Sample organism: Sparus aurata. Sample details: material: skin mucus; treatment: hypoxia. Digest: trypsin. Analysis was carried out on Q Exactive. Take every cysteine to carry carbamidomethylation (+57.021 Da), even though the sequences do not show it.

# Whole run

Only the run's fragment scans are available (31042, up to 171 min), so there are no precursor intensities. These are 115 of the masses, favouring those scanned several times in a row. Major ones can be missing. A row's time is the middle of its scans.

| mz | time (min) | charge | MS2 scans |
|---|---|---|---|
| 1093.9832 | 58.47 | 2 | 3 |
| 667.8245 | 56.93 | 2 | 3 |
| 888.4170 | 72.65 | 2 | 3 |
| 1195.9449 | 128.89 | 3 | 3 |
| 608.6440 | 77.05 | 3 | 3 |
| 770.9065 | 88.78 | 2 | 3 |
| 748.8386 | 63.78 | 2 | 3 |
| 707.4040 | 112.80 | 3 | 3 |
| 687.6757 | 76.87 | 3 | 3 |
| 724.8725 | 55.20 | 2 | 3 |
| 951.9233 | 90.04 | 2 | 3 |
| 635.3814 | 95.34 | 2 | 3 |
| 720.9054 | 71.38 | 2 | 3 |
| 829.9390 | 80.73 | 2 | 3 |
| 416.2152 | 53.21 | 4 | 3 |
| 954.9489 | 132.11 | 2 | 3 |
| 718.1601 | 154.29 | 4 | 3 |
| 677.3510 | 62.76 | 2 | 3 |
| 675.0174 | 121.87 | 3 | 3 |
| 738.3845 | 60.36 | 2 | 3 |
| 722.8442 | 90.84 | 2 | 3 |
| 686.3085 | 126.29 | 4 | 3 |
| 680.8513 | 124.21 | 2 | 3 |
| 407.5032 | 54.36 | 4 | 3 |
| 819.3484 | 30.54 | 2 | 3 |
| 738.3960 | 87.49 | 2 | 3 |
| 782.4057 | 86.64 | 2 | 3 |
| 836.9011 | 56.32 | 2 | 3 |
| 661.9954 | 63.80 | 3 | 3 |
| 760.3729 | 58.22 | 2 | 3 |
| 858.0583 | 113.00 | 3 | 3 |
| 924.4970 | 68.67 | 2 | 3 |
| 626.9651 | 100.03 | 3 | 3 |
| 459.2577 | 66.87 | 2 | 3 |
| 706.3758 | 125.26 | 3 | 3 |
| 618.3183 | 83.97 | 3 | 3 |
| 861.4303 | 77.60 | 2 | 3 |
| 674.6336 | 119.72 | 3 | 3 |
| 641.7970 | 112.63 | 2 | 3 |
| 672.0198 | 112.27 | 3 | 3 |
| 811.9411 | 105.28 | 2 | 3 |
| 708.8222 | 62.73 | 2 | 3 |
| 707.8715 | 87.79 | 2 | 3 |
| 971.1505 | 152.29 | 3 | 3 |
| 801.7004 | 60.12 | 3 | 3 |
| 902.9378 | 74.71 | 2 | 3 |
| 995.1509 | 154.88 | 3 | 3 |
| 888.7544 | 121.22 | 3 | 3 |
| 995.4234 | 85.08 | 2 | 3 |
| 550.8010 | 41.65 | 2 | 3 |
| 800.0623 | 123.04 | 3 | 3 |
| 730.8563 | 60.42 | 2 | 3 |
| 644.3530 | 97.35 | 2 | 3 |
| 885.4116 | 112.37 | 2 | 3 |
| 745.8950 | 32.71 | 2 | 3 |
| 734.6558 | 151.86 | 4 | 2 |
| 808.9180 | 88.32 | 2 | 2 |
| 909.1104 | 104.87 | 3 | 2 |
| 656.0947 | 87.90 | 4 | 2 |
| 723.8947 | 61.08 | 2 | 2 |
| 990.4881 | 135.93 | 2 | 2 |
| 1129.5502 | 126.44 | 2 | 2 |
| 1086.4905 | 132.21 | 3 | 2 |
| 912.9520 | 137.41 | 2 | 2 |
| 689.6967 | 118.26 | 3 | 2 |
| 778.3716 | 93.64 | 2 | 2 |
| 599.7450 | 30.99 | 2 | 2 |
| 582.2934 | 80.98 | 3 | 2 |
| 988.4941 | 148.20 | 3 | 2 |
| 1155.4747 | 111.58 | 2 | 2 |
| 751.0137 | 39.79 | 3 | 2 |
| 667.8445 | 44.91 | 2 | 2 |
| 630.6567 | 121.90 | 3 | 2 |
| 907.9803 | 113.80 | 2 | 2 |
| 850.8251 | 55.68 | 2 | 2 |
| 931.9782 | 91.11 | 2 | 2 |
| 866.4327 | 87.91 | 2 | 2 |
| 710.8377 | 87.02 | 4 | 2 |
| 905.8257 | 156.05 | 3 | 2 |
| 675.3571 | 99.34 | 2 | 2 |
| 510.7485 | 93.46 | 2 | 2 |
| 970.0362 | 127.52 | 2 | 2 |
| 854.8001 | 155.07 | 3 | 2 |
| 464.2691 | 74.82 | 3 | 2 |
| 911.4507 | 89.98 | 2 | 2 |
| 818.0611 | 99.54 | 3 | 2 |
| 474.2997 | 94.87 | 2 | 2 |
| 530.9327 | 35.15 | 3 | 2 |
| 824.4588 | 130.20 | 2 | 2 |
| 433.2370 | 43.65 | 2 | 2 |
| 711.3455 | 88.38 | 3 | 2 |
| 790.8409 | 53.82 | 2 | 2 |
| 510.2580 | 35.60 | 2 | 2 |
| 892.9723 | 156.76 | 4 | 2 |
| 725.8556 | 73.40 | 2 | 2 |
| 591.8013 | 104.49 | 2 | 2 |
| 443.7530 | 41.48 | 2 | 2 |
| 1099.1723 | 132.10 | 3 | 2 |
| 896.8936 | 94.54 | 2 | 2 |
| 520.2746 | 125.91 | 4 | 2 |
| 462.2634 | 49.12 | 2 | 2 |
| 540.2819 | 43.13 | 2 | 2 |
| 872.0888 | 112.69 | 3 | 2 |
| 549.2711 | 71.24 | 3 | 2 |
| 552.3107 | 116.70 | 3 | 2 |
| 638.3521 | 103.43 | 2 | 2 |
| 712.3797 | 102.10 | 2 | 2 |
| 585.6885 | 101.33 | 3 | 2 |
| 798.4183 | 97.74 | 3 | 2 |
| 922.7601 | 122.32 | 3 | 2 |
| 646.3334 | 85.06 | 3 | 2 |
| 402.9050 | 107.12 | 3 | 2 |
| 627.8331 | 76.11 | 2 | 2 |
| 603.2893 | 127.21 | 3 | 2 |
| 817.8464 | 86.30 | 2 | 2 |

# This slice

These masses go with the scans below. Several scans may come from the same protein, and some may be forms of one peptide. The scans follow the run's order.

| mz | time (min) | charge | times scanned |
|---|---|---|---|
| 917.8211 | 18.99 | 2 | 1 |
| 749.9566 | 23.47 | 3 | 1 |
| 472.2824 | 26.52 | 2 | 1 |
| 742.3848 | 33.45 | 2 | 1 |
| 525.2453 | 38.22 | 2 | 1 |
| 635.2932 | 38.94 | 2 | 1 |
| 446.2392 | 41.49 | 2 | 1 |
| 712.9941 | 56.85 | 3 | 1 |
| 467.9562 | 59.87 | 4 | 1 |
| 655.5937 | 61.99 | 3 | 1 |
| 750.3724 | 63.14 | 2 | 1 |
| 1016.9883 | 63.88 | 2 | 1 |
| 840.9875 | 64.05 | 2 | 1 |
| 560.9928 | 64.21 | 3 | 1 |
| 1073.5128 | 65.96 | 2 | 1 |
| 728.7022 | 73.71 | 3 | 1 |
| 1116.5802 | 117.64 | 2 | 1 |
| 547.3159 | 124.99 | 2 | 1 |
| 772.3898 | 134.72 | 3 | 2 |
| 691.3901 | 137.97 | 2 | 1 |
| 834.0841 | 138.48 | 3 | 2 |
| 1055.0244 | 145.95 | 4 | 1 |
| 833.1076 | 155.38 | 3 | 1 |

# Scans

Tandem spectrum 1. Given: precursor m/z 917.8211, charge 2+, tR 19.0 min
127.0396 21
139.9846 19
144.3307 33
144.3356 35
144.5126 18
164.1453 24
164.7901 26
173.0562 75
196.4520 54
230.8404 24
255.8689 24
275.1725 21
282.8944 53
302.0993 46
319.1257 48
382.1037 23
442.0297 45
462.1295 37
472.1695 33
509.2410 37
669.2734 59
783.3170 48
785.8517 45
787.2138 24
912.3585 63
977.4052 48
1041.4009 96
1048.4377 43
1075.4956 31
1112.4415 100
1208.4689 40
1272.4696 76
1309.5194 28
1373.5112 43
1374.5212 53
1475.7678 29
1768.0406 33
Call: GDECTCAEENCSM[+15.9949]QK
Est. probability: 99%
Close rivals: none
From: Complement C3-like (LOC115582874, A0A671YQN5)
What each peak is: 1112.4415 [y9]; 1041.4009 [y8]; 1272.4696 [y10]; 173.0562 [b2]; 912.3585 [y7]; 669.2734 [y5]; 1374.5212 [y11 isotope]; 977.4052 [y8-CH4SO]; 783.3170 [y6]; 302.0993 [b3]; 1373.5112 [y11]; 1048.4377 [y9-CH4SO]; 1208.4689 [y10-CH4SO]; 462.1295 [b4]; 509.2410 [y4]; 1309.5194 [y11-CH4SO]; 275.1725 [y2]

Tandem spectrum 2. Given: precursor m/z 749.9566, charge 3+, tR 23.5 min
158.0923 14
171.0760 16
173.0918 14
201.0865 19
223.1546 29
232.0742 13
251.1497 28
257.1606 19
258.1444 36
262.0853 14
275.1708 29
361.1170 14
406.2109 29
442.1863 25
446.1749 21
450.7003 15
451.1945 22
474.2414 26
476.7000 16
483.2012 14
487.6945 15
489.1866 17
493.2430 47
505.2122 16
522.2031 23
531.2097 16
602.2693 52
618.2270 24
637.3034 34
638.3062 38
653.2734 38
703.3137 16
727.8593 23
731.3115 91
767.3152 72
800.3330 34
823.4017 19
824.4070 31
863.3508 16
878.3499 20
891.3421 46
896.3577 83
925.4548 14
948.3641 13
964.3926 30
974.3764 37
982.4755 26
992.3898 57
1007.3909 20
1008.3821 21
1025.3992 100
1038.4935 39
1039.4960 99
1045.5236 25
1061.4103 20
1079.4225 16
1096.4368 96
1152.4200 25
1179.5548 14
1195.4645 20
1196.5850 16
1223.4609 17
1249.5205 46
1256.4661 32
Call: LCRGDECTCAEENCSMQK
Est. probability: 99%
Close rivals: none
From: Complement C3-like (LOC115582874, A0A671YQN5)
What each peak is: 1025.3992 [y8]; 1096.4368 [y9]; 731.3115 [b6]; 896.3577 [y7]; 767.3152 [y6]; 992.3898 [b8]; 602.2693 [b5]; 493.2430 [y4]; 891.3421 [b7]; 653.2734 [y5]; 974.3764 [b8-H2O]; 258.1444 [y2-NH3]; 1256.4661 [y10]; 964.3926 [a8]; 406.2109 [y3]; 275.1708 [y2]; 1152.4200 [b9]; 1008.3821 [y8-NH3]; 446.1749 [b7^2]; 1195.4645 [a10]; 878.3499 [y7-H2O]; 1007.3909 [y8-H2O]; 201.0865 [internal AE]; 257.1606 [y2-H2O]; 489.1866 [internal CRGD]; 1223.4609 [b10]; 703.3137 [a6]; 863.3508 [a7]; 487.6945 [b8-H2O^2]; 361.1170 [internal CAE]; 173.0918 [internal AE-CO]; 262.0853 [internal CT]; 232.0742 [internal CA]

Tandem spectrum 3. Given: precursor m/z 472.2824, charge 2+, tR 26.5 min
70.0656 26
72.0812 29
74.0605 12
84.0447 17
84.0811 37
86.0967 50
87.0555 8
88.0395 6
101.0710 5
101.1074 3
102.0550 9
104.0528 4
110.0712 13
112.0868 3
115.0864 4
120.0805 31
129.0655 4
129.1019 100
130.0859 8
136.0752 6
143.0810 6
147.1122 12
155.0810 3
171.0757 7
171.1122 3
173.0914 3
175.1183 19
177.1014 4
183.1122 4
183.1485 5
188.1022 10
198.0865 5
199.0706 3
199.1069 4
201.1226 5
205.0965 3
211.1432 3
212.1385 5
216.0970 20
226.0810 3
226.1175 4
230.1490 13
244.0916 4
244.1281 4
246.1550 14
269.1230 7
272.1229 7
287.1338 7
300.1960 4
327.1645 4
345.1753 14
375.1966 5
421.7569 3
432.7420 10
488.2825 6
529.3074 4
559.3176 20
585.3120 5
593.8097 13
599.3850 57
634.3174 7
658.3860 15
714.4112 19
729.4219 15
Call: TKDPLLTR
Est. probability: 99%
Close rivals: none
From: Complement C3-like (LOC115582874, A0A671YQN5)
What each peak is: 599.3850 [y5]; 86.0967 [Imm-L/I]; 84.0811 [Imm-K-NH3]; 70.0656 [Imm-P]; 175.1183 [y1]; 714.4112 [y6]; 345.1753 [b3]; 230.1490 [b2]; 74.0605 [a1]; 88.0395 [Imm-D]; 212.1385 [b2-H2O]; 327.1645 [b3-H2O]; 300.1960 [y5^2]; 421.7569 [y7^2]; 112.0868 [Imm-R-NH3]; 101.1074 [Imm-K]

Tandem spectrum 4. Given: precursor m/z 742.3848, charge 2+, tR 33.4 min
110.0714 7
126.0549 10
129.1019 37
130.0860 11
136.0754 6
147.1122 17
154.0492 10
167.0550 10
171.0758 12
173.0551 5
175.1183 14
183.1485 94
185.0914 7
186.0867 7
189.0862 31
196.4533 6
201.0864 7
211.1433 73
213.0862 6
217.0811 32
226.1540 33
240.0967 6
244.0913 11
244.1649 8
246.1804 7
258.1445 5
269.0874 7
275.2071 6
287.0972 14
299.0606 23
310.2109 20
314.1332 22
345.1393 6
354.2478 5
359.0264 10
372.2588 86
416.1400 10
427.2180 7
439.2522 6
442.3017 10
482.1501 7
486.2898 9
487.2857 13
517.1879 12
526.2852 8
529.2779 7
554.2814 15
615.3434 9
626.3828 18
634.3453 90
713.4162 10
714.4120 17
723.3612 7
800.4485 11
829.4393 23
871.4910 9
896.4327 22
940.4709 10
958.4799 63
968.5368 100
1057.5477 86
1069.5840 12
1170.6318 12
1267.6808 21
Call: SEPIVEDVQDPKK
Est. probability: 99%
Close rivals: none
From: Regulator of chromosome condensation 1 (RCC1, A0A671W5U6)
What each peak is: 183.1485 [internal PI-CO]; 634.3453 [y11^2]; 1057.5477 [y9]; 372.2588 [y3]; 211.1433 [internal PI]; 958.4799 [y8]; 129.1019 [y1-H2O]; 226.1540 [internal PK]; 217.0811 [b2]; 189.0862 [a2]; 829.4393 [y7]; 314.1332 [b3]; 1267.6808 [y11]; 310.2109 [internal PIV]; 714.4120 [y6]; 147.1122 [y1]; 554.2814 [internal PIVED]; 487.2857 [y4]; 1170.6318 [y10]; 130.0860 [y1-NH3]; 244.0913 [internal QD]; 940.4709 [y8-H2O]; 615.3434 [y5]; 526.2852 [b5]; 185.0914 [internal DP-CO]; 427.2180 [b4]; 529.2779 [y9^2]; 275.2071 [y2]; 439.2522 [internal EPIV]; 213.0862 [internal DP]; 354.2478 [y3-H2O]
Likely co-fragmented peptide: DGNETPASSPSPVVK/2 at m/z 742.87, with 173.0551 [b2]; 246.1804 [y2]; 287.0972 [b3]; 416.1400 [b4]; 442.3017 [y4]; 517.1879 [b5]; 626.3828 [y6]; 713.4162 [y7]; 800.4485 [y8]; 871.4910 [y9]; 968.5368 [y10]; 1069.5840 [y11]

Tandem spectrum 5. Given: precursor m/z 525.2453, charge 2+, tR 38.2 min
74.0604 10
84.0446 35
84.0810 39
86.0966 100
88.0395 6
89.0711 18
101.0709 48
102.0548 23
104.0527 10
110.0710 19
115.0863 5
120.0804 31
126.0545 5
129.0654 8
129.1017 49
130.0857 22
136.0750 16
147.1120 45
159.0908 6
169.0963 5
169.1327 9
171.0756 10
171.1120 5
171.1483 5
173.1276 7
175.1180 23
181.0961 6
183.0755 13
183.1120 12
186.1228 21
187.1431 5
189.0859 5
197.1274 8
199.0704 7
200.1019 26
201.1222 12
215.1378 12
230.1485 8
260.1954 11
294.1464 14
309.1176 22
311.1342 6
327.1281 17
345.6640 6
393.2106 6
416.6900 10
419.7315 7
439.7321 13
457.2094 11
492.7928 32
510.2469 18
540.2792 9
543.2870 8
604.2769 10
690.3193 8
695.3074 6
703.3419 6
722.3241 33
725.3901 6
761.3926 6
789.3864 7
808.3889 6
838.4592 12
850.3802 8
Call: AQQPDGMFR
Est. probability: 99%
Close rivals: none
From: Complement C3-like (LOC115582874, A0A671YQN5)
What each peak is: 101.0709 [Imm-Q]; 84.0446 [Imm-Q-NH3]; 722.3241 [y6]; 120.0804 [Imm-F]; 200.1019 [b2]; 175.1180 [y1]; 510.2469 [y4]; 183.0755 [b2-NH3]; 104.0527 [Imm-M]; 416.6900 [y7-H2O^2]; 850.3802 [y7]; 88.0395 [Imm-D]; 311.1342 [b3-NH3]

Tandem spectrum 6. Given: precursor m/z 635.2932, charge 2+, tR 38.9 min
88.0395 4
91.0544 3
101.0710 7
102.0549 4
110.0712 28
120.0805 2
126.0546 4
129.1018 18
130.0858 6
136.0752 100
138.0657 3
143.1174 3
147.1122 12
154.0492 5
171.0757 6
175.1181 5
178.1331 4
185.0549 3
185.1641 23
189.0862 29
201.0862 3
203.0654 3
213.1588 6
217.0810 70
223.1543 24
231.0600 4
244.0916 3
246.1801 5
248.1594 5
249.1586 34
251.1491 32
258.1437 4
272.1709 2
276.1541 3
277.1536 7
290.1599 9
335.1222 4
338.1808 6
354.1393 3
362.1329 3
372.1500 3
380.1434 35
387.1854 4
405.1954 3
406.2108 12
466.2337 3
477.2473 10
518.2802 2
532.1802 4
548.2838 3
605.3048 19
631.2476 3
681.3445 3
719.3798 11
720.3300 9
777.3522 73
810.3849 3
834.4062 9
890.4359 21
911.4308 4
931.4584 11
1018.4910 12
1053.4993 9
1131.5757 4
Call: SEYIGDGAACVK
Est. probability: 99%
Close rivals: none
From: a variant or close relative of Complement C3-like (LOC115582874, A0A671YQN5)
What each peak is: 136.0752 [Imm-Y]; 777.3522 [y8]; 217.0810 [b2]; 380.1434 [b3]; 249.1586 [internal YI-CO]; 189.0862 [a2]; 890.4359 [y9]; 605.3048 [y6]; 129.1018 [y1-H2O]; 147.1122 [y1]; 406.2108 [y3]; 477.2473 [y4]; 1053.4993 [y10]; 720.3300 [y7]; 277.1536 [internal YI]; 130.0858 [y1-NH3]; 246.1801 [y2]; 102.0549 [Imm-E]; 88.0395 [Imm-D]; 362.1329 [b3-H2O]; 244.0916 [internal DGA]; 548.2838 [y5]
Likely co-fragmented peptide: HLSPDGQYVPR/2 at m/z 634.82, with 175.1181 [y1]; 251.1491 [b2]; 272.1709 [y2]; 338.1808 [b3]; 719.3798 [y6]; 834.4062 [y7]; 931.4584 [y8]; 1018.4910 [y9]; 1131.5757 [y10]

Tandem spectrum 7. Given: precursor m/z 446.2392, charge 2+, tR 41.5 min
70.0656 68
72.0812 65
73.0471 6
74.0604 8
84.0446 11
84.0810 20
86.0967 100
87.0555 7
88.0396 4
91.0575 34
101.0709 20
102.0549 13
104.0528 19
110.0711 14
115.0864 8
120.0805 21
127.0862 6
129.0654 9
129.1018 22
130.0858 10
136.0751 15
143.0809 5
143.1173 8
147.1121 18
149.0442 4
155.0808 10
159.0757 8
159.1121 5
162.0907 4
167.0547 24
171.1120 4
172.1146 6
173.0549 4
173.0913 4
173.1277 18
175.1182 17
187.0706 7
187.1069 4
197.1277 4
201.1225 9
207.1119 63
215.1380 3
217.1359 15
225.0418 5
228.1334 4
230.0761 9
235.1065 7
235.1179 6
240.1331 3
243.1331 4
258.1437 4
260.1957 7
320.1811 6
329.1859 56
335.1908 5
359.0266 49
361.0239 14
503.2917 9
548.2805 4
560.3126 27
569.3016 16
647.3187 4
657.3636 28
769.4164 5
Call: SFPGSLQR
Est. probability: 95%
Close rivals: none
From: Complement C3-like (LOC115582874, A0A671YQN5)
What each peak is: 86.0967 [Imm-L/I]; 70.0656 [Imm-P]; 207.1119 [a2]; 329.1859 [y6^2]; 657.3636 [y6]; 560.3126 [y5]; 120.0805 [Imm-F]; 101.0709 [Imm-Q]; 173.1277 [internal SL-CO]; 175.1182 [y1]; 84.0446 [Imm-Q-NH3]; 155.0808 [internal PG]; 201.1225 [internal SL]; 503.2917 [y4]; 235.1065 [b2]; 320.1811 [y6-H2O^2]; 127.0862 [internal PG-CO]; 258.1437 [internal GSL]; 240.1331 [internal GSL-H2O]
Likely co-fragmented peptide: GAVDGGLSIPHSTK/3 at m/z 446.91, with 129.0654 [b2]; 147.1121 [y1]; 228.1334 [b3]; 335.1908 [y3]; 569.3016 [y5]; 769.4164 [y7]

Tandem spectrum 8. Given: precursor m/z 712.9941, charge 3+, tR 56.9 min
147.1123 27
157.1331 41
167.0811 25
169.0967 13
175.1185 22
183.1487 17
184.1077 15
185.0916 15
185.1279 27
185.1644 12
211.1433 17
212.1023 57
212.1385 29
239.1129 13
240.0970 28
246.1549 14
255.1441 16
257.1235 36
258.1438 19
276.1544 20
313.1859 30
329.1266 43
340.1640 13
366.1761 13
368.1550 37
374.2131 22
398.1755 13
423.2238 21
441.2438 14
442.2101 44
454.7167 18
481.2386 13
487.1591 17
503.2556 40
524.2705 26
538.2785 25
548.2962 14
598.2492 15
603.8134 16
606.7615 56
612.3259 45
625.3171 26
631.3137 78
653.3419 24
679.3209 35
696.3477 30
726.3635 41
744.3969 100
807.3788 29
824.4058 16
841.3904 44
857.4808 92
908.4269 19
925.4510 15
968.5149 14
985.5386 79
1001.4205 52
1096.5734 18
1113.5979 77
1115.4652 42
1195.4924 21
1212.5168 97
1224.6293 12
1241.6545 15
Call: LPACPR[+0.9840]QTPNCDTTTFEK
Est. probability: 90%
Close rivals: none
From: Complement C3-like (LOC115582874, A0A671YQN5)
What each peak is: 1212.5168 [y10]; 606.7615 [y10^2]; 1001.4205 [y8]; 841.3904 [y7]; 442.2101 [b4]; 329.1266 [internal PAC]; 1115.4652 [y9]; 726.3635 [y6]; 679.3209 [b6-NH3]; 696.3477 [b6]; 807.3788 [b7-NH3]; 147.1123 [y1]; 524.2705 [y4]; 625.3171 [y5]; 423.2238 [y3]; 1195.4924 [y10-NH3]; 276.1544 [y2]; 258.1438 [y2-H2O]; 908.4269 [b8-NH3]; 454.7167 [b8-NH3^2]; 211.1433 [b2]; 183.1487 [a2]; 487.1591 [internal PNCD]; 824.4058 [b7]; 925.4510 [b8]; 598.2492 [y10-NH3^2]; 340.1640 [b6-NH3^2]

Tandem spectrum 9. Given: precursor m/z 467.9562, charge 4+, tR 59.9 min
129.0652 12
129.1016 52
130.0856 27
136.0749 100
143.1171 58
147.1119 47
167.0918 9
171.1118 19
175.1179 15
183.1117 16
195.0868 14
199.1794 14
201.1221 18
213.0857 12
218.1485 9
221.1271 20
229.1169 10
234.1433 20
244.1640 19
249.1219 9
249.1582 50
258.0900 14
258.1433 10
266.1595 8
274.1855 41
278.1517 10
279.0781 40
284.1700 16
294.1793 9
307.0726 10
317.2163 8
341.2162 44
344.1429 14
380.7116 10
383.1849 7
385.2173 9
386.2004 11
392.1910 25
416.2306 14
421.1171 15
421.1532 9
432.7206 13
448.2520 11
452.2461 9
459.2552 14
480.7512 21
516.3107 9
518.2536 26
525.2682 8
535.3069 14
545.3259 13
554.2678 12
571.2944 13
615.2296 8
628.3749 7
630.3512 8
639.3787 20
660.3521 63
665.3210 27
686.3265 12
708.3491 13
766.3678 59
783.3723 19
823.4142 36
Call: GAGHPCYLDDPDTWHK
Est. probability: 90%
Close rivals: none
From: Putative protein-lysine deacylase ABHD14B (ABHD14B, A0A671W9Q2)
What each peak is: 136.0749 [Imm-Y]; 129.1016 [y1-H2O]; 147.1119 [y1]; 130.0856 [y1-NH3]; 392.1910 [y6^2]; 783.3723 [y6]; 284.1700 [y2]; 344.1429 [internal LDD]; 571.2944 [y4]; 129.0652 [b2]; 554.2678 [y4-NH3]; 686.3265 [y5]; 421.1532 [internal PCY]; 266.1595 [y2-H2O]; 383.1849 [y6-H2O^2]
Likely co-fragmented peptide: LYDIDVAK/2 at m/z 468.75, with 218.1485 [y2]; 317.2163 [y3]; 545.3259 [y5]; 660.3521 [y6]; 823.4142 [y7]

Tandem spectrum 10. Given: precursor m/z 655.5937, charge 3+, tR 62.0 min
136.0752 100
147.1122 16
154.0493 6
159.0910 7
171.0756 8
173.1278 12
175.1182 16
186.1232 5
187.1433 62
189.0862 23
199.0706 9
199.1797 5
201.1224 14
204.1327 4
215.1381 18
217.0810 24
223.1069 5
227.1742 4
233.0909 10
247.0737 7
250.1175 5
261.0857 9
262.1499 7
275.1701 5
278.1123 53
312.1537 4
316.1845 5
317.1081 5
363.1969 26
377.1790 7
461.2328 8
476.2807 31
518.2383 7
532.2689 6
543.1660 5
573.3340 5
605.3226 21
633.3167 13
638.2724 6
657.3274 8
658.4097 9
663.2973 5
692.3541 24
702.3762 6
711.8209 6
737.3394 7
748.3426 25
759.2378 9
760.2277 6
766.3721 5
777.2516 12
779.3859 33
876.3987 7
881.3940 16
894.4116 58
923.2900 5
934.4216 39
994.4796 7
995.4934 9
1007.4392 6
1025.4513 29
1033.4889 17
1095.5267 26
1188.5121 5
Call: SEEDDNSYMDSSEITSR
Est. probability: 99%
Close rivals: none
From: Complement C3-like (LOC115582874, A0A671YQN5)
What each peak is: 136.0752 [Imm-Y]; 894.4116 [y8]; 779.3859 [y7]; 476.2807 [y4]; 1025.4513 [y9]; 363.1969 [y3]; 217.0810 [b2]; 692.3541 [y6]; 189.0862 [a2]; 605.3226 [y5]; 175.1182 [y1]; 777.2516 [b7]; 199.0706 [b2-H2O]; 759.2378 [b7-H2O]; 876.3987 [y8-H2O]; 262.1499 [y2]; 247.0737 [internal MD]; 1007.4392 [y9-H2O]; 638.2724 [y11^2]; 760.2277 [b7-NH3]; 923.2900 [b8-NH3]; 1188.5121 [y10]; 317.1081 [internal DNS]
Likely co-fragmented peptide: TITLDNNYEVK/2 at m/z 655.33, with 147.1122 [y1]; 215.1381 [b2]; 316.1845 [b3]; 766.3721 [y6]; 881.3940 [y7]; 994.4796 [y8]; 1095.5267 [y9]

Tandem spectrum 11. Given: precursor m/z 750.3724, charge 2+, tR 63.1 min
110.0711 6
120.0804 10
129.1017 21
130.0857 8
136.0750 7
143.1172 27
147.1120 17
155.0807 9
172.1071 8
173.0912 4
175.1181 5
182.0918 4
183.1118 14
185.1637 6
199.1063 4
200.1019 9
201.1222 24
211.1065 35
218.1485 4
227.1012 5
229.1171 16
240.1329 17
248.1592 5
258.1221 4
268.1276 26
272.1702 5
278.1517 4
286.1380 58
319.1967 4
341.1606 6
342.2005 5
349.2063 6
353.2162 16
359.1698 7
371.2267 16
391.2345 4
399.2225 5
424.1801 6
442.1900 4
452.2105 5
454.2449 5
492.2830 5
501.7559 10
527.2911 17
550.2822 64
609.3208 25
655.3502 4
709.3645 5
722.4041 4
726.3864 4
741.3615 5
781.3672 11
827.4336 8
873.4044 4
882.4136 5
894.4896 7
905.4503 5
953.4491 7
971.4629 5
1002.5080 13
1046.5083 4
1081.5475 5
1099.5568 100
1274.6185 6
Call: QASATM[+15.9949]TALPYTTK
Est. probability: 99%
Close rivals: none
From: Complement C3-like (LOC115582874, A0A671YQN5)
What each peak is: 609.3208 [y5]; 129.1017 [y1-H2O]; 147.1120 [y1]; 200.1019 [b2]; 172.1071 [a2]; 130.0857 [y1-NH3]; 894.4896 [y8]; 136.0750 [Imm-Y]; 349.2063 [y3]; 741.3615 [precursor-H2O^2]; 248.1592 [y2]; 442.1900 [b5-NH3]; 722.4041 [y6]; 873.4044 [b9-H2O]; 182.0918 [b2-H2O]

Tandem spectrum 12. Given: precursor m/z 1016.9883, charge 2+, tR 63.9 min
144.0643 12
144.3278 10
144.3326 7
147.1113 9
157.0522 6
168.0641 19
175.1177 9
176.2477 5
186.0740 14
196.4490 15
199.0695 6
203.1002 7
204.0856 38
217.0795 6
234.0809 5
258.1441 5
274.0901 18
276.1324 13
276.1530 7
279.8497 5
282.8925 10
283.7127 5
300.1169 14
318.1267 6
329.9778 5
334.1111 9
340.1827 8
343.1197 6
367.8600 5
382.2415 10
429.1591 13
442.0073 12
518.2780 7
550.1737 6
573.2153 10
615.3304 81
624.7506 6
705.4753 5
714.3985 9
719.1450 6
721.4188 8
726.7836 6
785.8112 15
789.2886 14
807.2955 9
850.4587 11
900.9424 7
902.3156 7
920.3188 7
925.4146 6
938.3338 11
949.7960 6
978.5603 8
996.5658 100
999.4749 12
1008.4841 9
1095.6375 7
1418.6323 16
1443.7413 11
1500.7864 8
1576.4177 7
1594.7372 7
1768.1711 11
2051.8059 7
Call: DTTESGSEMVPGKVPLEEK
Est. probability: 99%
Close rivals: none
From: Regulator of chromosome condensation 1 (RCC1, A0A671W5U6)
What each peak is: 996.5658 [y9]; 615.3304 [y5]; 1418.6323 [b14]; 300.1169 [b3-H2O]; 789.2886 [b8-H2O]; 429.1591 [b4-H2O]; 938.3338 [b9]; 382.2415 [internal VPGK]; 573.2153 [b6-H2O]; 147.1113 [y1]; 807.2955 [b8]; 714.3985 [y6]; 978.5603 [y9-H2O]; 340.1827 [internal PLE]; 276.1530 [y2]; 920.3188 [b9-H2O]; 1095.6375 [y10]; 518.2780 [y4]; 203.1002 [internal TT]; 199.0695 [b2-H2O]; 217.0795 [b2]; 318.1267 [b3]; 258.1441 [y2-H2O]

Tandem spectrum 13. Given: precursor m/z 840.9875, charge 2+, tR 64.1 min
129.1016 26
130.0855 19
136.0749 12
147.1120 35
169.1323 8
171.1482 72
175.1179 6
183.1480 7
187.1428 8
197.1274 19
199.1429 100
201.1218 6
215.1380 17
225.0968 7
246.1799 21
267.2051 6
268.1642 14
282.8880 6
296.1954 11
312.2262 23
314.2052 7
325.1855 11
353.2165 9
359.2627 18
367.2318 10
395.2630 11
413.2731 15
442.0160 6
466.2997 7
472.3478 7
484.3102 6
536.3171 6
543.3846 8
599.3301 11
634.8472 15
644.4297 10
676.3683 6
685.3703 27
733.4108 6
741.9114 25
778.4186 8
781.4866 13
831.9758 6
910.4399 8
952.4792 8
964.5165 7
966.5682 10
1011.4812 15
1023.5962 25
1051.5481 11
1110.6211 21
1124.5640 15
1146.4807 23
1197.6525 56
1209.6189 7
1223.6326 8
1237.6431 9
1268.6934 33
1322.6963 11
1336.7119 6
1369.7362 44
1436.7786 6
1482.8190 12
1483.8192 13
Call: VVLTASSGGQHTALLVK
Est. probability: 99%
Close rivals: none
From: Regulator of chromosome condensation 1 (RCC1, A0A671W5U6)
What each peak is: 199.1429 [b2]; 171.1482 [a2]; 1197.6525 [y12]; 1369.7362 [y14]; 147.1120 [y1]; 1268.6934 [y13]; 685.3703 [y14^2]; 129.1016 [y1-H2O]; 741.9114 [y15^2]; 1023.5962 [y10]; 312.2262 [b3]; 1110.6211 [y11]; 246.1799 [y2]; 130.0855 [y1-NH3]; 197.1274 [internal LT-H2O]; 359.2627 [y3]; 215.1380 [internal LT]; 413.2731 [b4]; 634.8472 [y13^2]; 781.4866 [y7]; 1483.8192 [y15 isotope]; 1482.8190 [y15]; 395.2630 [b4-H2O]; 296.1954 [internal VLT-H2O]; 1322.6963 [b14]; 599.3301 [y12^2]; 966.5682 [y9]; 644.4297 [y6]; 543.3846 [y5]; 187.1428 [internal LT-CO]; 314.2052 [internal VLT]; 1209.6189 [b13]; 472.3478 [y4]; 466.2997 [b5-H2O]; 676.3683 [y14-H2O^2]; 484.3102 [b5]; 831.9758 [precursor-H2O^2]

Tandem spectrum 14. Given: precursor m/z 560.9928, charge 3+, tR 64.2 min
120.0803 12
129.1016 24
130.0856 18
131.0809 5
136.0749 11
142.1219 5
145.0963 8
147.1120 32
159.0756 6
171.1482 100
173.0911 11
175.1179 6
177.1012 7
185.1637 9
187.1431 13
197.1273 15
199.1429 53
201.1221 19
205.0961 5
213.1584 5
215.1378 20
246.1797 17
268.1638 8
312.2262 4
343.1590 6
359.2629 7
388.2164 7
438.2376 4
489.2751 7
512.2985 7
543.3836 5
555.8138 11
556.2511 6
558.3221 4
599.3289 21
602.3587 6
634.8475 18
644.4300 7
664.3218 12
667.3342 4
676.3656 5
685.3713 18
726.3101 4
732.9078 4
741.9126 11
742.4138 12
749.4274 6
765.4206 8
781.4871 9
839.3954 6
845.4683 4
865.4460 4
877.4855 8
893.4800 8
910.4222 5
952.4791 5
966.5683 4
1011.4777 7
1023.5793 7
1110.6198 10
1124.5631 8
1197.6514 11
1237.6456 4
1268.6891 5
Same neutral mass as scan 13, in a different charge state and at about the same time. Recurring here: that scan's y10, y11, y12, y12^2, y13, y13^2, y14^2 and y15^2.
Call: VVLTASSGGQHTALLVK
Est. probability: 99%
Close rivals: none
From: Regulator of chromosome condensation 1 (RCC1, A0A671W5U6)
What each peak is: 171.1482 [a2]; 199.1429 [b2]; 147.1120 [y1]; 129.1016 [y1-H2O]; 599.3289 [y12^2]; 215.1378 [internal LT]; 130.0856 [y1-NH3]; 685.3713 [y14^2]; 634.8475 [y13^2]; 246.1797 [y2]; 197.1273 [internal LT-H2O]; 187.1431 [internal LT-CO]; 742.4138 [y15^2 isotope]; 173.0911 [internal TA]; 1197.6514 [y12]; 555.8138 [y11^2]; 741.9126 [y15^2]; 1110.6198 [y11]; 185.1637 [internal VL-CO]; 781.4871 [y7]; 145.0963 [internal TA-CO]; 1023.5793 [y10]; 359.2629 [y3]; 512.2985 [y10^2]; 644.4300 [y6]; 159.0756 [internal AS]; 1268.6891 [y13]; 676.3656 [y14-H2O^2]; 131.0809 [internal AS-CO]; 213.1584 [internal VL]; 543.3836 [y5]; 966.5683 [y9]; 732.9078 [y15-H2O^2]; 312.2262 [b3]

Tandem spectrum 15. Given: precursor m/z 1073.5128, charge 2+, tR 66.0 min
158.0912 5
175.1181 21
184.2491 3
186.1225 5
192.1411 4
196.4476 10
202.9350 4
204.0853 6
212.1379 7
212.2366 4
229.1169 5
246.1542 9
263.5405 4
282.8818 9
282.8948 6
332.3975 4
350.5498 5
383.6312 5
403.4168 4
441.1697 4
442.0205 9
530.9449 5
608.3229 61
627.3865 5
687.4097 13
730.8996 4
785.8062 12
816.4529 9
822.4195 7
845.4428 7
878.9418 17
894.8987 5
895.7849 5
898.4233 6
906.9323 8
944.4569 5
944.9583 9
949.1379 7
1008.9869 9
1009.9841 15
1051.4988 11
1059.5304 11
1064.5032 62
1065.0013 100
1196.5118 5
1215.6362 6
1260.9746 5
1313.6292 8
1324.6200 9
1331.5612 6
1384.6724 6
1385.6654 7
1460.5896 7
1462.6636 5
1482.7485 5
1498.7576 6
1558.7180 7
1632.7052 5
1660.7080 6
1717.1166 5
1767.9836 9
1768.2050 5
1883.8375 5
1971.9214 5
Call: EMENQLADRNEESLQLAR
Est. probability: 90%
Close rivals: none
From: Complement C3-like (LOC115582874, A0A671YQN5)
What each peak is: 1065.0013 [precursor-NH3^2]; 1064.5032 [precursor-H2O^2]; 608.3229 [y10^2]; 175.1181 [y1]; 878.9418 [y15^2]; 687.4097 [y6]; 1059.5304 [y9]; 1008.9869 [y17^2]; 816.4529 [y7]; 246.1542 [y2]; 1313.6292 [y11-NH3]; 1385.6654 [y12-NH3 isotope]; 1215.6362 [y10]; 1384.6724 [y12-NH3]; 1883.8375 [b16-NH3]; 158.0912 [y1-NH3]

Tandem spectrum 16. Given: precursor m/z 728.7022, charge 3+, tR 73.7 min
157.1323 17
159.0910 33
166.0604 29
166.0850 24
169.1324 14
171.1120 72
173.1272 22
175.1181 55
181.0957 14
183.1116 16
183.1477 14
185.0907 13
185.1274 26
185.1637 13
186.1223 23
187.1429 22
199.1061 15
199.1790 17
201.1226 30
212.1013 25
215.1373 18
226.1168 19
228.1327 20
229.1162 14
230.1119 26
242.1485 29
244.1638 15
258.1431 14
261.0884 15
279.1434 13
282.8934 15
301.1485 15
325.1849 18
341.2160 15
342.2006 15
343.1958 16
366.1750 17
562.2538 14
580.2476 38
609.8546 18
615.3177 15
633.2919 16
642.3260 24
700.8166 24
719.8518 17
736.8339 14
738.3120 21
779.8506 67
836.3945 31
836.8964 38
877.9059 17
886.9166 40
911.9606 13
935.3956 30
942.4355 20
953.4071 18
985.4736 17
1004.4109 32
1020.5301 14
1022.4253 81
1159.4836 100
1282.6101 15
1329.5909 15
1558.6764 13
Call: VALQTISAAAVHSGNMASGGEGR
Est. probability: 99%
Close rivals: none
From: RRM domain-containing protein (A0A671VX89)
What each peak is: 1159.4836 [y12]; 1022.4253 [y11]; 171.1120 [b2]; 779.8506 [y17^2]; 175.1181 [y1]; 886.9166 [y19^2]; 836.8964 [y18^2 isotope]; 580.2476 [y12^2]; 1004.4109 [y11-H2O]; 836.3945 [y18^2]; 935.3956 [y10]; 201.1226 [internal IS]; 242.1485 [internal LQ]; 185.1274 [internal AL]; 230.1119 [internal QT]; 212.1013 [internal QT-H2O]; 700.8166 [y15^2]; 187.1429 [internal TI-CO]; 173.1272 [internal IS-CO]; 942.4355 [y20-NH3^2]; 215.1373 [internal TI]; 325.1849 [internal LQT-H2O]; 877.9059 [y19-H2O^2]; 157.1323 [internal AL-CO]; 183.1116 [internal IS-H2O]; 343.1958 [internal LQT]; 633.2919 [y7]; 1329.5909 [y14]; 301.1485 [internal SAAA]; 562.2538 [y6]; 181.0957 [y3^2]

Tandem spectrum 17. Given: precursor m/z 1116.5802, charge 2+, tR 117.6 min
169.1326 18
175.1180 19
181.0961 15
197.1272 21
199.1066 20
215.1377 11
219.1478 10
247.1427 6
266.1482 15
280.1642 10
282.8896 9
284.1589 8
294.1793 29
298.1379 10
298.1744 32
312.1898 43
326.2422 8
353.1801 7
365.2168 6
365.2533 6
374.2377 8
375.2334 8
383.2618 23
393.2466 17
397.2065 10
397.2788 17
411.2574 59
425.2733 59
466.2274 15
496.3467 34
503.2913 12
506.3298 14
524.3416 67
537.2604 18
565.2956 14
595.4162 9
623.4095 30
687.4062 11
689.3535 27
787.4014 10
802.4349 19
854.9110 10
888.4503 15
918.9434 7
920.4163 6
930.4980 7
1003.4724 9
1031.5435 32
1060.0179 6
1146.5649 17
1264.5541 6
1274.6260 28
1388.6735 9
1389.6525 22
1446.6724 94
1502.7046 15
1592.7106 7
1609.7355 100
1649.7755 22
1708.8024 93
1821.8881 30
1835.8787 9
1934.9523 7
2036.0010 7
Call: VPTLIVYGDQDTQLGEQSLR
Est. probability: 99%
Close rivals: none
From: Putative protein-lysine deacylase ABHD14B (ABHD14B, A0A671W9Q2)
What each peak is: 1609.7355 [y14]; 1446.6724 [y13]; 1708.8024 [y15]; 524.3416 [b5]; 411.2574 [b4]; 425.2733 [internal PTLI]; 312.1898 [internal PTL]; 496.3467 [a5]; 1031.5435 [y9]; 298.1744 [b3]; 623.4095 [b6]; 1821.8881 [y16]; 294.1793 [internal PTL-H2O]; 1274.6260 [y11]; 689.3535 [y6]; 383.2618 [a4]; 1389.6525 [y12]; 197.1272 [b2]; 199.1066 [internal PT]; 175.1180 [y1]; 802.4349 [y7]; 169.1326 [a2]; 393.2466 [b4-H2O]; 1146.5649 [y10]; 181.0961 [internal PT-H2O]; 506.3298 [b5-H2O]; 503.2913 [y4]; 687.4062 [internal PTLIVY]; 215.1377 [internal TL]; 280.1642 [b3-H2O]; 854.9110 [y15^2]; 595.4162 [a6]; 326.2422 [internal LIV]; 375.2334 [y3]; 1592.7106 [y14-NH3]; 930.4980 [y8]; 2036.0010 [y18]

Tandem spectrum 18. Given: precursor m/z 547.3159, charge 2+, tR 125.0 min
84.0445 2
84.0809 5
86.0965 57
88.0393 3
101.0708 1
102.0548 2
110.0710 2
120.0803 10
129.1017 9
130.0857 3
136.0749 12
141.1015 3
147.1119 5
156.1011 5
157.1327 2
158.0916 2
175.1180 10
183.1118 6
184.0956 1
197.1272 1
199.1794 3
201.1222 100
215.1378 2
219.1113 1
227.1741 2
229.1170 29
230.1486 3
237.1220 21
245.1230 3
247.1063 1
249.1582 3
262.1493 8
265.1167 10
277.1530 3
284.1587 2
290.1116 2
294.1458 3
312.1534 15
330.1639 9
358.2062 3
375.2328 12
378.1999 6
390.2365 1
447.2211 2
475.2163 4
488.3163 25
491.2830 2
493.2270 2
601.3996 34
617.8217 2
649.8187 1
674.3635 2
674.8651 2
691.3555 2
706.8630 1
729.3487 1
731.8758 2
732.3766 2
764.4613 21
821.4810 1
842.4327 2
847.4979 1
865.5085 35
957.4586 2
Call: DITYLILSR
Est. probability: 99%
Close rivals: none
From: Complement C3-like (LOC115582874, A0A671YQN5)
What each peak is: 201.1222 [a2]; 86.0965 [Imm-L/I]; 865.5085 [y7]; 601.3996 [y5]; 229.1170 [b2]; 488.3163 [y4]; 764.4613 [y6]; 237.1220 [internal TY-CO]; 312.1534 [b3-H2O]; 375.2328 [y3]; 136.0749 [Imm-Y]; 265.1167 [internal TY]; 175.1180 [y1]; 330.1639 [b3]; 262.1493 [y2]; 378.1999 [internal ITY]; 475.2163 [b4-H2O]; 245.1230 [y2-NH3]; 88.0393 [a1]; 358.2062 [y3-NH3]; 277.1530 [internal YL]; 199.1794 [internal LI-CO]; 249.1582 [internal YL-CO]; 227.1741 [internal LI]; 493.2270 [b4]; 158.0916 [y1-NH3]; 215.1378 [internal IT]; 491.2830 [internal ITYL]; 390.2365 [internal YLI]; 847.4979 [y7-H2O]; 197.1272 [internal IT-H2O]; 247.1063 [internal TY-H2O]

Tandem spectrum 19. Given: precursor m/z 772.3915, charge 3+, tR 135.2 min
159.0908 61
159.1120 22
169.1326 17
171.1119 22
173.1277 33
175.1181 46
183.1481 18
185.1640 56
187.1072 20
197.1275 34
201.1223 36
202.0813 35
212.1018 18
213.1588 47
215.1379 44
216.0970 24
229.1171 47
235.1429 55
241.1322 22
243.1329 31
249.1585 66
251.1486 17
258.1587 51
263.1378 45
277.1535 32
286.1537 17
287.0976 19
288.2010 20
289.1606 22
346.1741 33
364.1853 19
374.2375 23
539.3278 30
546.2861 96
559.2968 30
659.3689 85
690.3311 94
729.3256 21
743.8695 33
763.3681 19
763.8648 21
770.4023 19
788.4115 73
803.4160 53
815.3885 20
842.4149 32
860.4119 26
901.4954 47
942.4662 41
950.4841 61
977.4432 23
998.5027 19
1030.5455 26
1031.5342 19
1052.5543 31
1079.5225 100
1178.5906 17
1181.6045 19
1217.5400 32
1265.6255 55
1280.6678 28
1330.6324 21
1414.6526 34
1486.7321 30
Call: SNNYIHIGVDTAELELGDNLK
Est. probability: 99%
Close rivals: none
From: Complement C3-like (LOC115582874, A0A671YQN5)
What each peak is: 546.2861 [y5]; 659.3689 [y6]; 788.4115 [y7]; 901.4954 [y8]; 202.0813 [b2]; 1414.6526 [b13]; 842.4149 [b7]; 1030.5455 [y9]; 374.2375 [y3]; 729.3256 [b6]; 287.0976 [internal GDN]; 998.5027 [b9]; 770.4023 [y7-H2O]

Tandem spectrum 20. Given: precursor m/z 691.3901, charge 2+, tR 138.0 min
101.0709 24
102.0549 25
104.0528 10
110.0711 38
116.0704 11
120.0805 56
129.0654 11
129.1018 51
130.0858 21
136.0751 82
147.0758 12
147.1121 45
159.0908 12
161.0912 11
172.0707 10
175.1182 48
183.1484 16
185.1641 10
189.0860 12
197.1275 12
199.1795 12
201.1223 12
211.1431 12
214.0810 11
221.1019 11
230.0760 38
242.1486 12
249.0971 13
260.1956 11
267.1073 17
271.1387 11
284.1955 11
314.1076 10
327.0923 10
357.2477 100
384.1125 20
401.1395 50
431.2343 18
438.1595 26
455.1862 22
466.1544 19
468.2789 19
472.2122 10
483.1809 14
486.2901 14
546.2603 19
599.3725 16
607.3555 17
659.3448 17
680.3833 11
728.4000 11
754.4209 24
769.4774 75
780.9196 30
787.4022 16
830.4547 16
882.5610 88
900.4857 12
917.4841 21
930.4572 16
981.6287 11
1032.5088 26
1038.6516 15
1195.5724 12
Call: DNNGVIGLLEPLK
Est. probability: 99%
Close rivals: none
From: Regulator of chromosome condensation 1 (RCC1, A0A671W5U6)
What each peak is: 357.2477 [y3]; 882.5610 [y8]; 769.4774 [y7]; 129.1018 [y1-H2O]; 401.1395 [b4]; 147.1121 [y1]; 230.0760 [b2]; 102.0549 [Imm-E]; 130.0858 [y1-NH3]; 384.1125 [b4-NH3]; 468.2789 [y4-H2O]; 599.3725 [y5]; 1038.6516 [y10]; 486.2901 [y4]; 483.1809 [b5-NH3]; 260.1956 [y2]; 271.1387 [internal NGV]; 284.1955 [internal IGL]; 981.6287 [y9]; 327.0923 [b3-NH3]
Likely co-fragmented peptide: STYDYFTLAFR/2 at m/z 692.33, with 175.1182 [y1]; 189.0860 [b2]; 607.3555 [y5]; 754.4209 [y6]; 917.4841 [y7]; 1032.5088 [y8]; 1195.5724 [y9]

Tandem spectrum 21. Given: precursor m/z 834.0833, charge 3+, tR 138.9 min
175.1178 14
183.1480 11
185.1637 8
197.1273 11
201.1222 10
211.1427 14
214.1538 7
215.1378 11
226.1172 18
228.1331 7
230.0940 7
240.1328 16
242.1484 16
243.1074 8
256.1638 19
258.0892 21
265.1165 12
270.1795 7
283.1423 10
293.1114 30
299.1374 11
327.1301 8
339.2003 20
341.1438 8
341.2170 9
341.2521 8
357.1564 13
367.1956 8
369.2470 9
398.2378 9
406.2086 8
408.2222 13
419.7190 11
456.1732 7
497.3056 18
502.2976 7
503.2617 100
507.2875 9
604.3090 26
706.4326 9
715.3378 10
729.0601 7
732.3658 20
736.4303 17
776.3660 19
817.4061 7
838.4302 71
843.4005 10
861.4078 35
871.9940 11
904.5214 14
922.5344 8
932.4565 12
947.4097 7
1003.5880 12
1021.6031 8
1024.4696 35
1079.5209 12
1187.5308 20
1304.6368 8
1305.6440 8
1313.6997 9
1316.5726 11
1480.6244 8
Call: VGVLQPAAVSVYEYYEQTPCVK
Est. probability: 99%
Close rivals: none
From: Complement C3-like (LOC115582874, A0A671YQN5)
What each peak is: 503.2617 [y4]; 861.4078 [y7]; 1024.4696 [y8]; 293.1114 [internal YE]; 604.3090 [y5]; 258.0892 [internal PC]; 732.3658 [y6]; 339.2003 [internal LQP]; 1187.5308 [y9]; 256.1638 [b3]; 226.1172 [internal QP]; 497.3056 [b5]; 736.4303 [b8]; 242.1484 [internal LQ]; 240.1328 [internal PAA]; 904.5214 [b10-H2O]; 357.1564 [internal PCV]; 265.1165 [internal YE-CO]; 1003.5880 [b11-H2O]; 299.1374 [internal YY-CO]; 1316.5726 [y10]; 715.3378 [y6-NH3]; 843.4005 [y7-H2O]; 1313.6997 [b13]; 369.2470 [b4]; 398.2378 [internal GVLQ]; 341.2170 [internal VLQ]; 922.5344 [b10]; 341.2521 [a4]; 327.1301 [internal YY]; 1021.6031 [b11]; 406.2086 [y3]; 230.0940 [internal PC-CO]; 214.1538 [internal LQ-CO]; 456.1732 [internal YEY]; 270.1795 [internal GVL]

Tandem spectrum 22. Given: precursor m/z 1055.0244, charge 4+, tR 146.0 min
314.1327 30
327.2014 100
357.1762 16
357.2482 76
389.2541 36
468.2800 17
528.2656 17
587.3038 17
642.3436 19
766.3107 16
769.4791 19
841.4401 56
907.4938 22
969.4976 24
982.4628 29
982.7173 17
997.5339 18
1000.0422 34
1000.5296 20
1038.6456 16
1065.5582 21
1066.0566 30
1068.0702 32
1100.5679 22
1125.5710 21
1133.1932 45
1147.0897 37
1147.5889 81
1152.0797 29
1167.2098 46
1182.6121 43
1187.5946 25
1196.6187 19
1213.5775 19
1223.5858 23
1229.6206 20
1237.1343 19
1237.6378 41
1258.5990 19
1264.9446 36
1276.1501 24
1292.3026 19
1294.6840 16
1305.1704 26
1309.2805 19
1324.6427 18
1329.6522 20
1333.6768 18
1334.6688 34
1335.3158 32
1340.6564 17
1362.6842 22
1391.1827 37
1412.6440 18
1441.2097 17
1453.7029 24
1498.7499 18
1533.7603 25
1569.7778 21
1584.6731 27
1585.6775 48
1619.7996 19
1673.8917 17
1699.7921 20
Compared with scan 20, this peptide measures about 2835.30 Da heavier. The peaks in common include that scan's y3, y7 and y10.
Call: VVQVSAGDSHTAALTDDGTVYMWGAFRDNNGVIGLLEPLK
Est. probability: 90%
Close rivals: none
From: Regulator of chromosome condensation 1 (RCC1, A0A671W5U6)
What each peak is: 327.2014 [b3]; 1147.5889 [y20^2 isotope]; 357.2482 [y3]; 1147.0897 [y20^2]; 1000.0422 [y18^2]; 1066.0566 [y19^2 isotope]; 1065.5582 [y19^2]; 1125.5710 [y31^3]; 1196.6187 [y21^2]; 769.4791 [y7]; 468.2800 [y4-H2O]; 1441.2097 [y26^2]; 1038.6456 [y10]

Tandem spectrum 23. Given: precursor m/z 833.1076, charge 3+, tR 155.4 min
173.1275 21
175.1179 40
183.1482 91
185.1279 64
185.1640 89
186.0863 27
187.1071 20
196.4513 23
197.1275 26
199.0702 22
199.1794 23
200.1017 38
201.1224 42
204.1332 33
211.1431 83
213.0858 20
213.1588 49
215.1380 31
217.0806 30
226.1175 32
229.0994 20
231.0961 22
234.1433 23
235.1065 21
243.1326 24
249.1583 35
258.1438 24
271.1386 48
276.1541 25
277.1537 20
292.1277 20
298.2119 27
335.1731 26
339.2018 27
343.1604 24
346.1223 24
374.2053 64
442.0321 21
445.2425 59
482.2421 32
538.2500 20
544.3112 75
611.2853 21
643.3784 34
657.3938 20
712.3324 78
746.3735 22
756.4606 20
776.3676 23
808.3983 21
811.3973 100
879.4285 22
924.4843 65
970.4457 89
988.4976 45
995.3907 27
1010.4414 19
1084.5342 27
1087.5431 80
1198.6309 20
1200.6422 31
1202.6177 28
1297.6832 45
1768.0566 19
Call: LVPLYAVVSEEPIYIVTEFMGK
Est. probability: 90%
Close rivals: none
From: Tyrosine-protein kinase (yes1, A0A671V5B3)
What each peak is: 811.3973 [y7]; 185.1640 [a2]; 1087.5431 [y9]; 712.3324 [y6]; 544.3112 [internal PLYAV]; 924.4843 [y8]; 374.2053 [internal PLY]; 445.2425 [internal PLYA]; 213.1588 [b2]; 643.3784 [internal PLYAVV]; 204.1332 [y2]; 482.2421 [y4]; 1200.6422 [b11]; 335.1731 [y3]; 346.1223 [internal SEE]; 611.2853 [y5]; 756.4606 [b7]; 187.1071 [y2-NH3]; 657.3938 [b6]

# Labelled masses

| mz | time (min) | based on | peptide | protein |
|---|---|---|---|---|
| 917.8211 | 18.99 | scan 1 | GDECTCAEENCSM[+15.9949]QK | Complement C3-like (A0A671YQN5) |
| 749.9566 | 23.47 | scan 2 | LCRGDECTCAEENCSMQK | Complement C3-like (A0A671YQN5) |
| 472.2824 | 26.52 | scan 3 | TKDPLLTR | Complement C3-like (A0A671YQN5) |
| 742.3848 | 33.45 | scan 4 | SEPIVEDVQDPKK | RCC1 |
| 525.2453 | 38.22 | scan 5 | AQQPDGMFR | Complement C3-like (A0A671YQN5) |
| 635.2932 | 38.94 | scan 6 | SEYIGDGAACVK | a variant or close relative of Complement C3-like (A0A671YQN5) |
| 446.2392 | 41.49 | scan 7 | SFPGSLQR | Complement C3-like (A0A671YQN5) |
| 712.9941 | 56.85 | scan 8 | LPACPR[+0.9840]QTPNCDTTTFEK | Complement C3-like (A0A671YQN5) |
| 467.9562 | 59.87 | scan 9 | GAGHPCYLDDPDTWHK | ABHD14B |
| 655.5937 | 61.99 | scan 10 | SEEDDNSYMDSSEITSR | Complement C3-like (A0A671YQN5) |
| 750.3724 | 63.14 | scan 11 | QASATM[+15.9949]TALPYTTK | Complement C3-like (A0A671YQN5) |
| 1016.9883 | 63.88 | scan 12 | DTTESGSEMVPGKVPLEEK | RCC1 |
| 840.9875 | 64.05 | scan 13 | VVLTASSGGQHTALLVK | RCC1 |
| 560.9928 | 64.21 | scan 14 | VVLTASSGGQHTALLVK | RCC1 |
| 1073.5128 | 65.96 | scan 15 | EMENQLADRNEESLQLAR | Complement C3-like (A0A671YQN5) |
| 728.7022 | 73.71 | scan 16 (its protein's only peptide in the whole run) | VALQTISAAAVHSGNMASGGEGR | RRM domain-containing protein (A0A671VX89) (rests on one peptide) |
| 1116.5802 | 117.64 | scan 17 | VPTLIVYGDQDTQLGEQSLR | ABHD14B |
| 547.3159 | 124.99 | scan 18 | DITYLILSR | Complement C3-like (A0A671YQN5) |
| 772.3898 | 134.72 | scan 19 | SNNYIHIGVDTAELELGDNLK | Complement C3-like (A0A671YQN5) |
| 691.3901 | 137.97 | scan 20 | DNNGVIGLLEPLK | RCC1 |
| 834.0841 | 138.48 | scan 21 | VGVLQPAAVSVYEYYEQTPCVK | Complement C3-like (A0A671YQN5) |
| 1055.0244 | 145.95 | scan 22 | VVQVSAGDSHTAALTDDGTVYMWGAFRDNNGVIGLLEPLK | RCC1 |
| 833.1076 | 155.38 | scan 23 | LVPLYAVVSEEPIYIVTEFMGK | yes1 |

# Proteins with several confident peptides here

- Scans 1, 2, 3, 5, 6, 7, 8, 10, 11, 15, 18, 19 and 21: 13 peptides of Complement C3-like (LOC115582874, A0A671YQN5) or of its close relatives.
- Scans 4, 12, 13, 14, 20 and 22: 5 peptides of Regulator of chromosome condensation 1 (RCC1, A0A671W5U6). These scans cover residues 12-24, 104-162 and 403-419 of its 424 residues.
- Scans 9 and 17: 2 peptides of Putative protein-lysine deacylase ABHD14B (ABHD14B, A0A671W9Q2). These scans cover residues 153-172 and 187-202 of its 331 residues.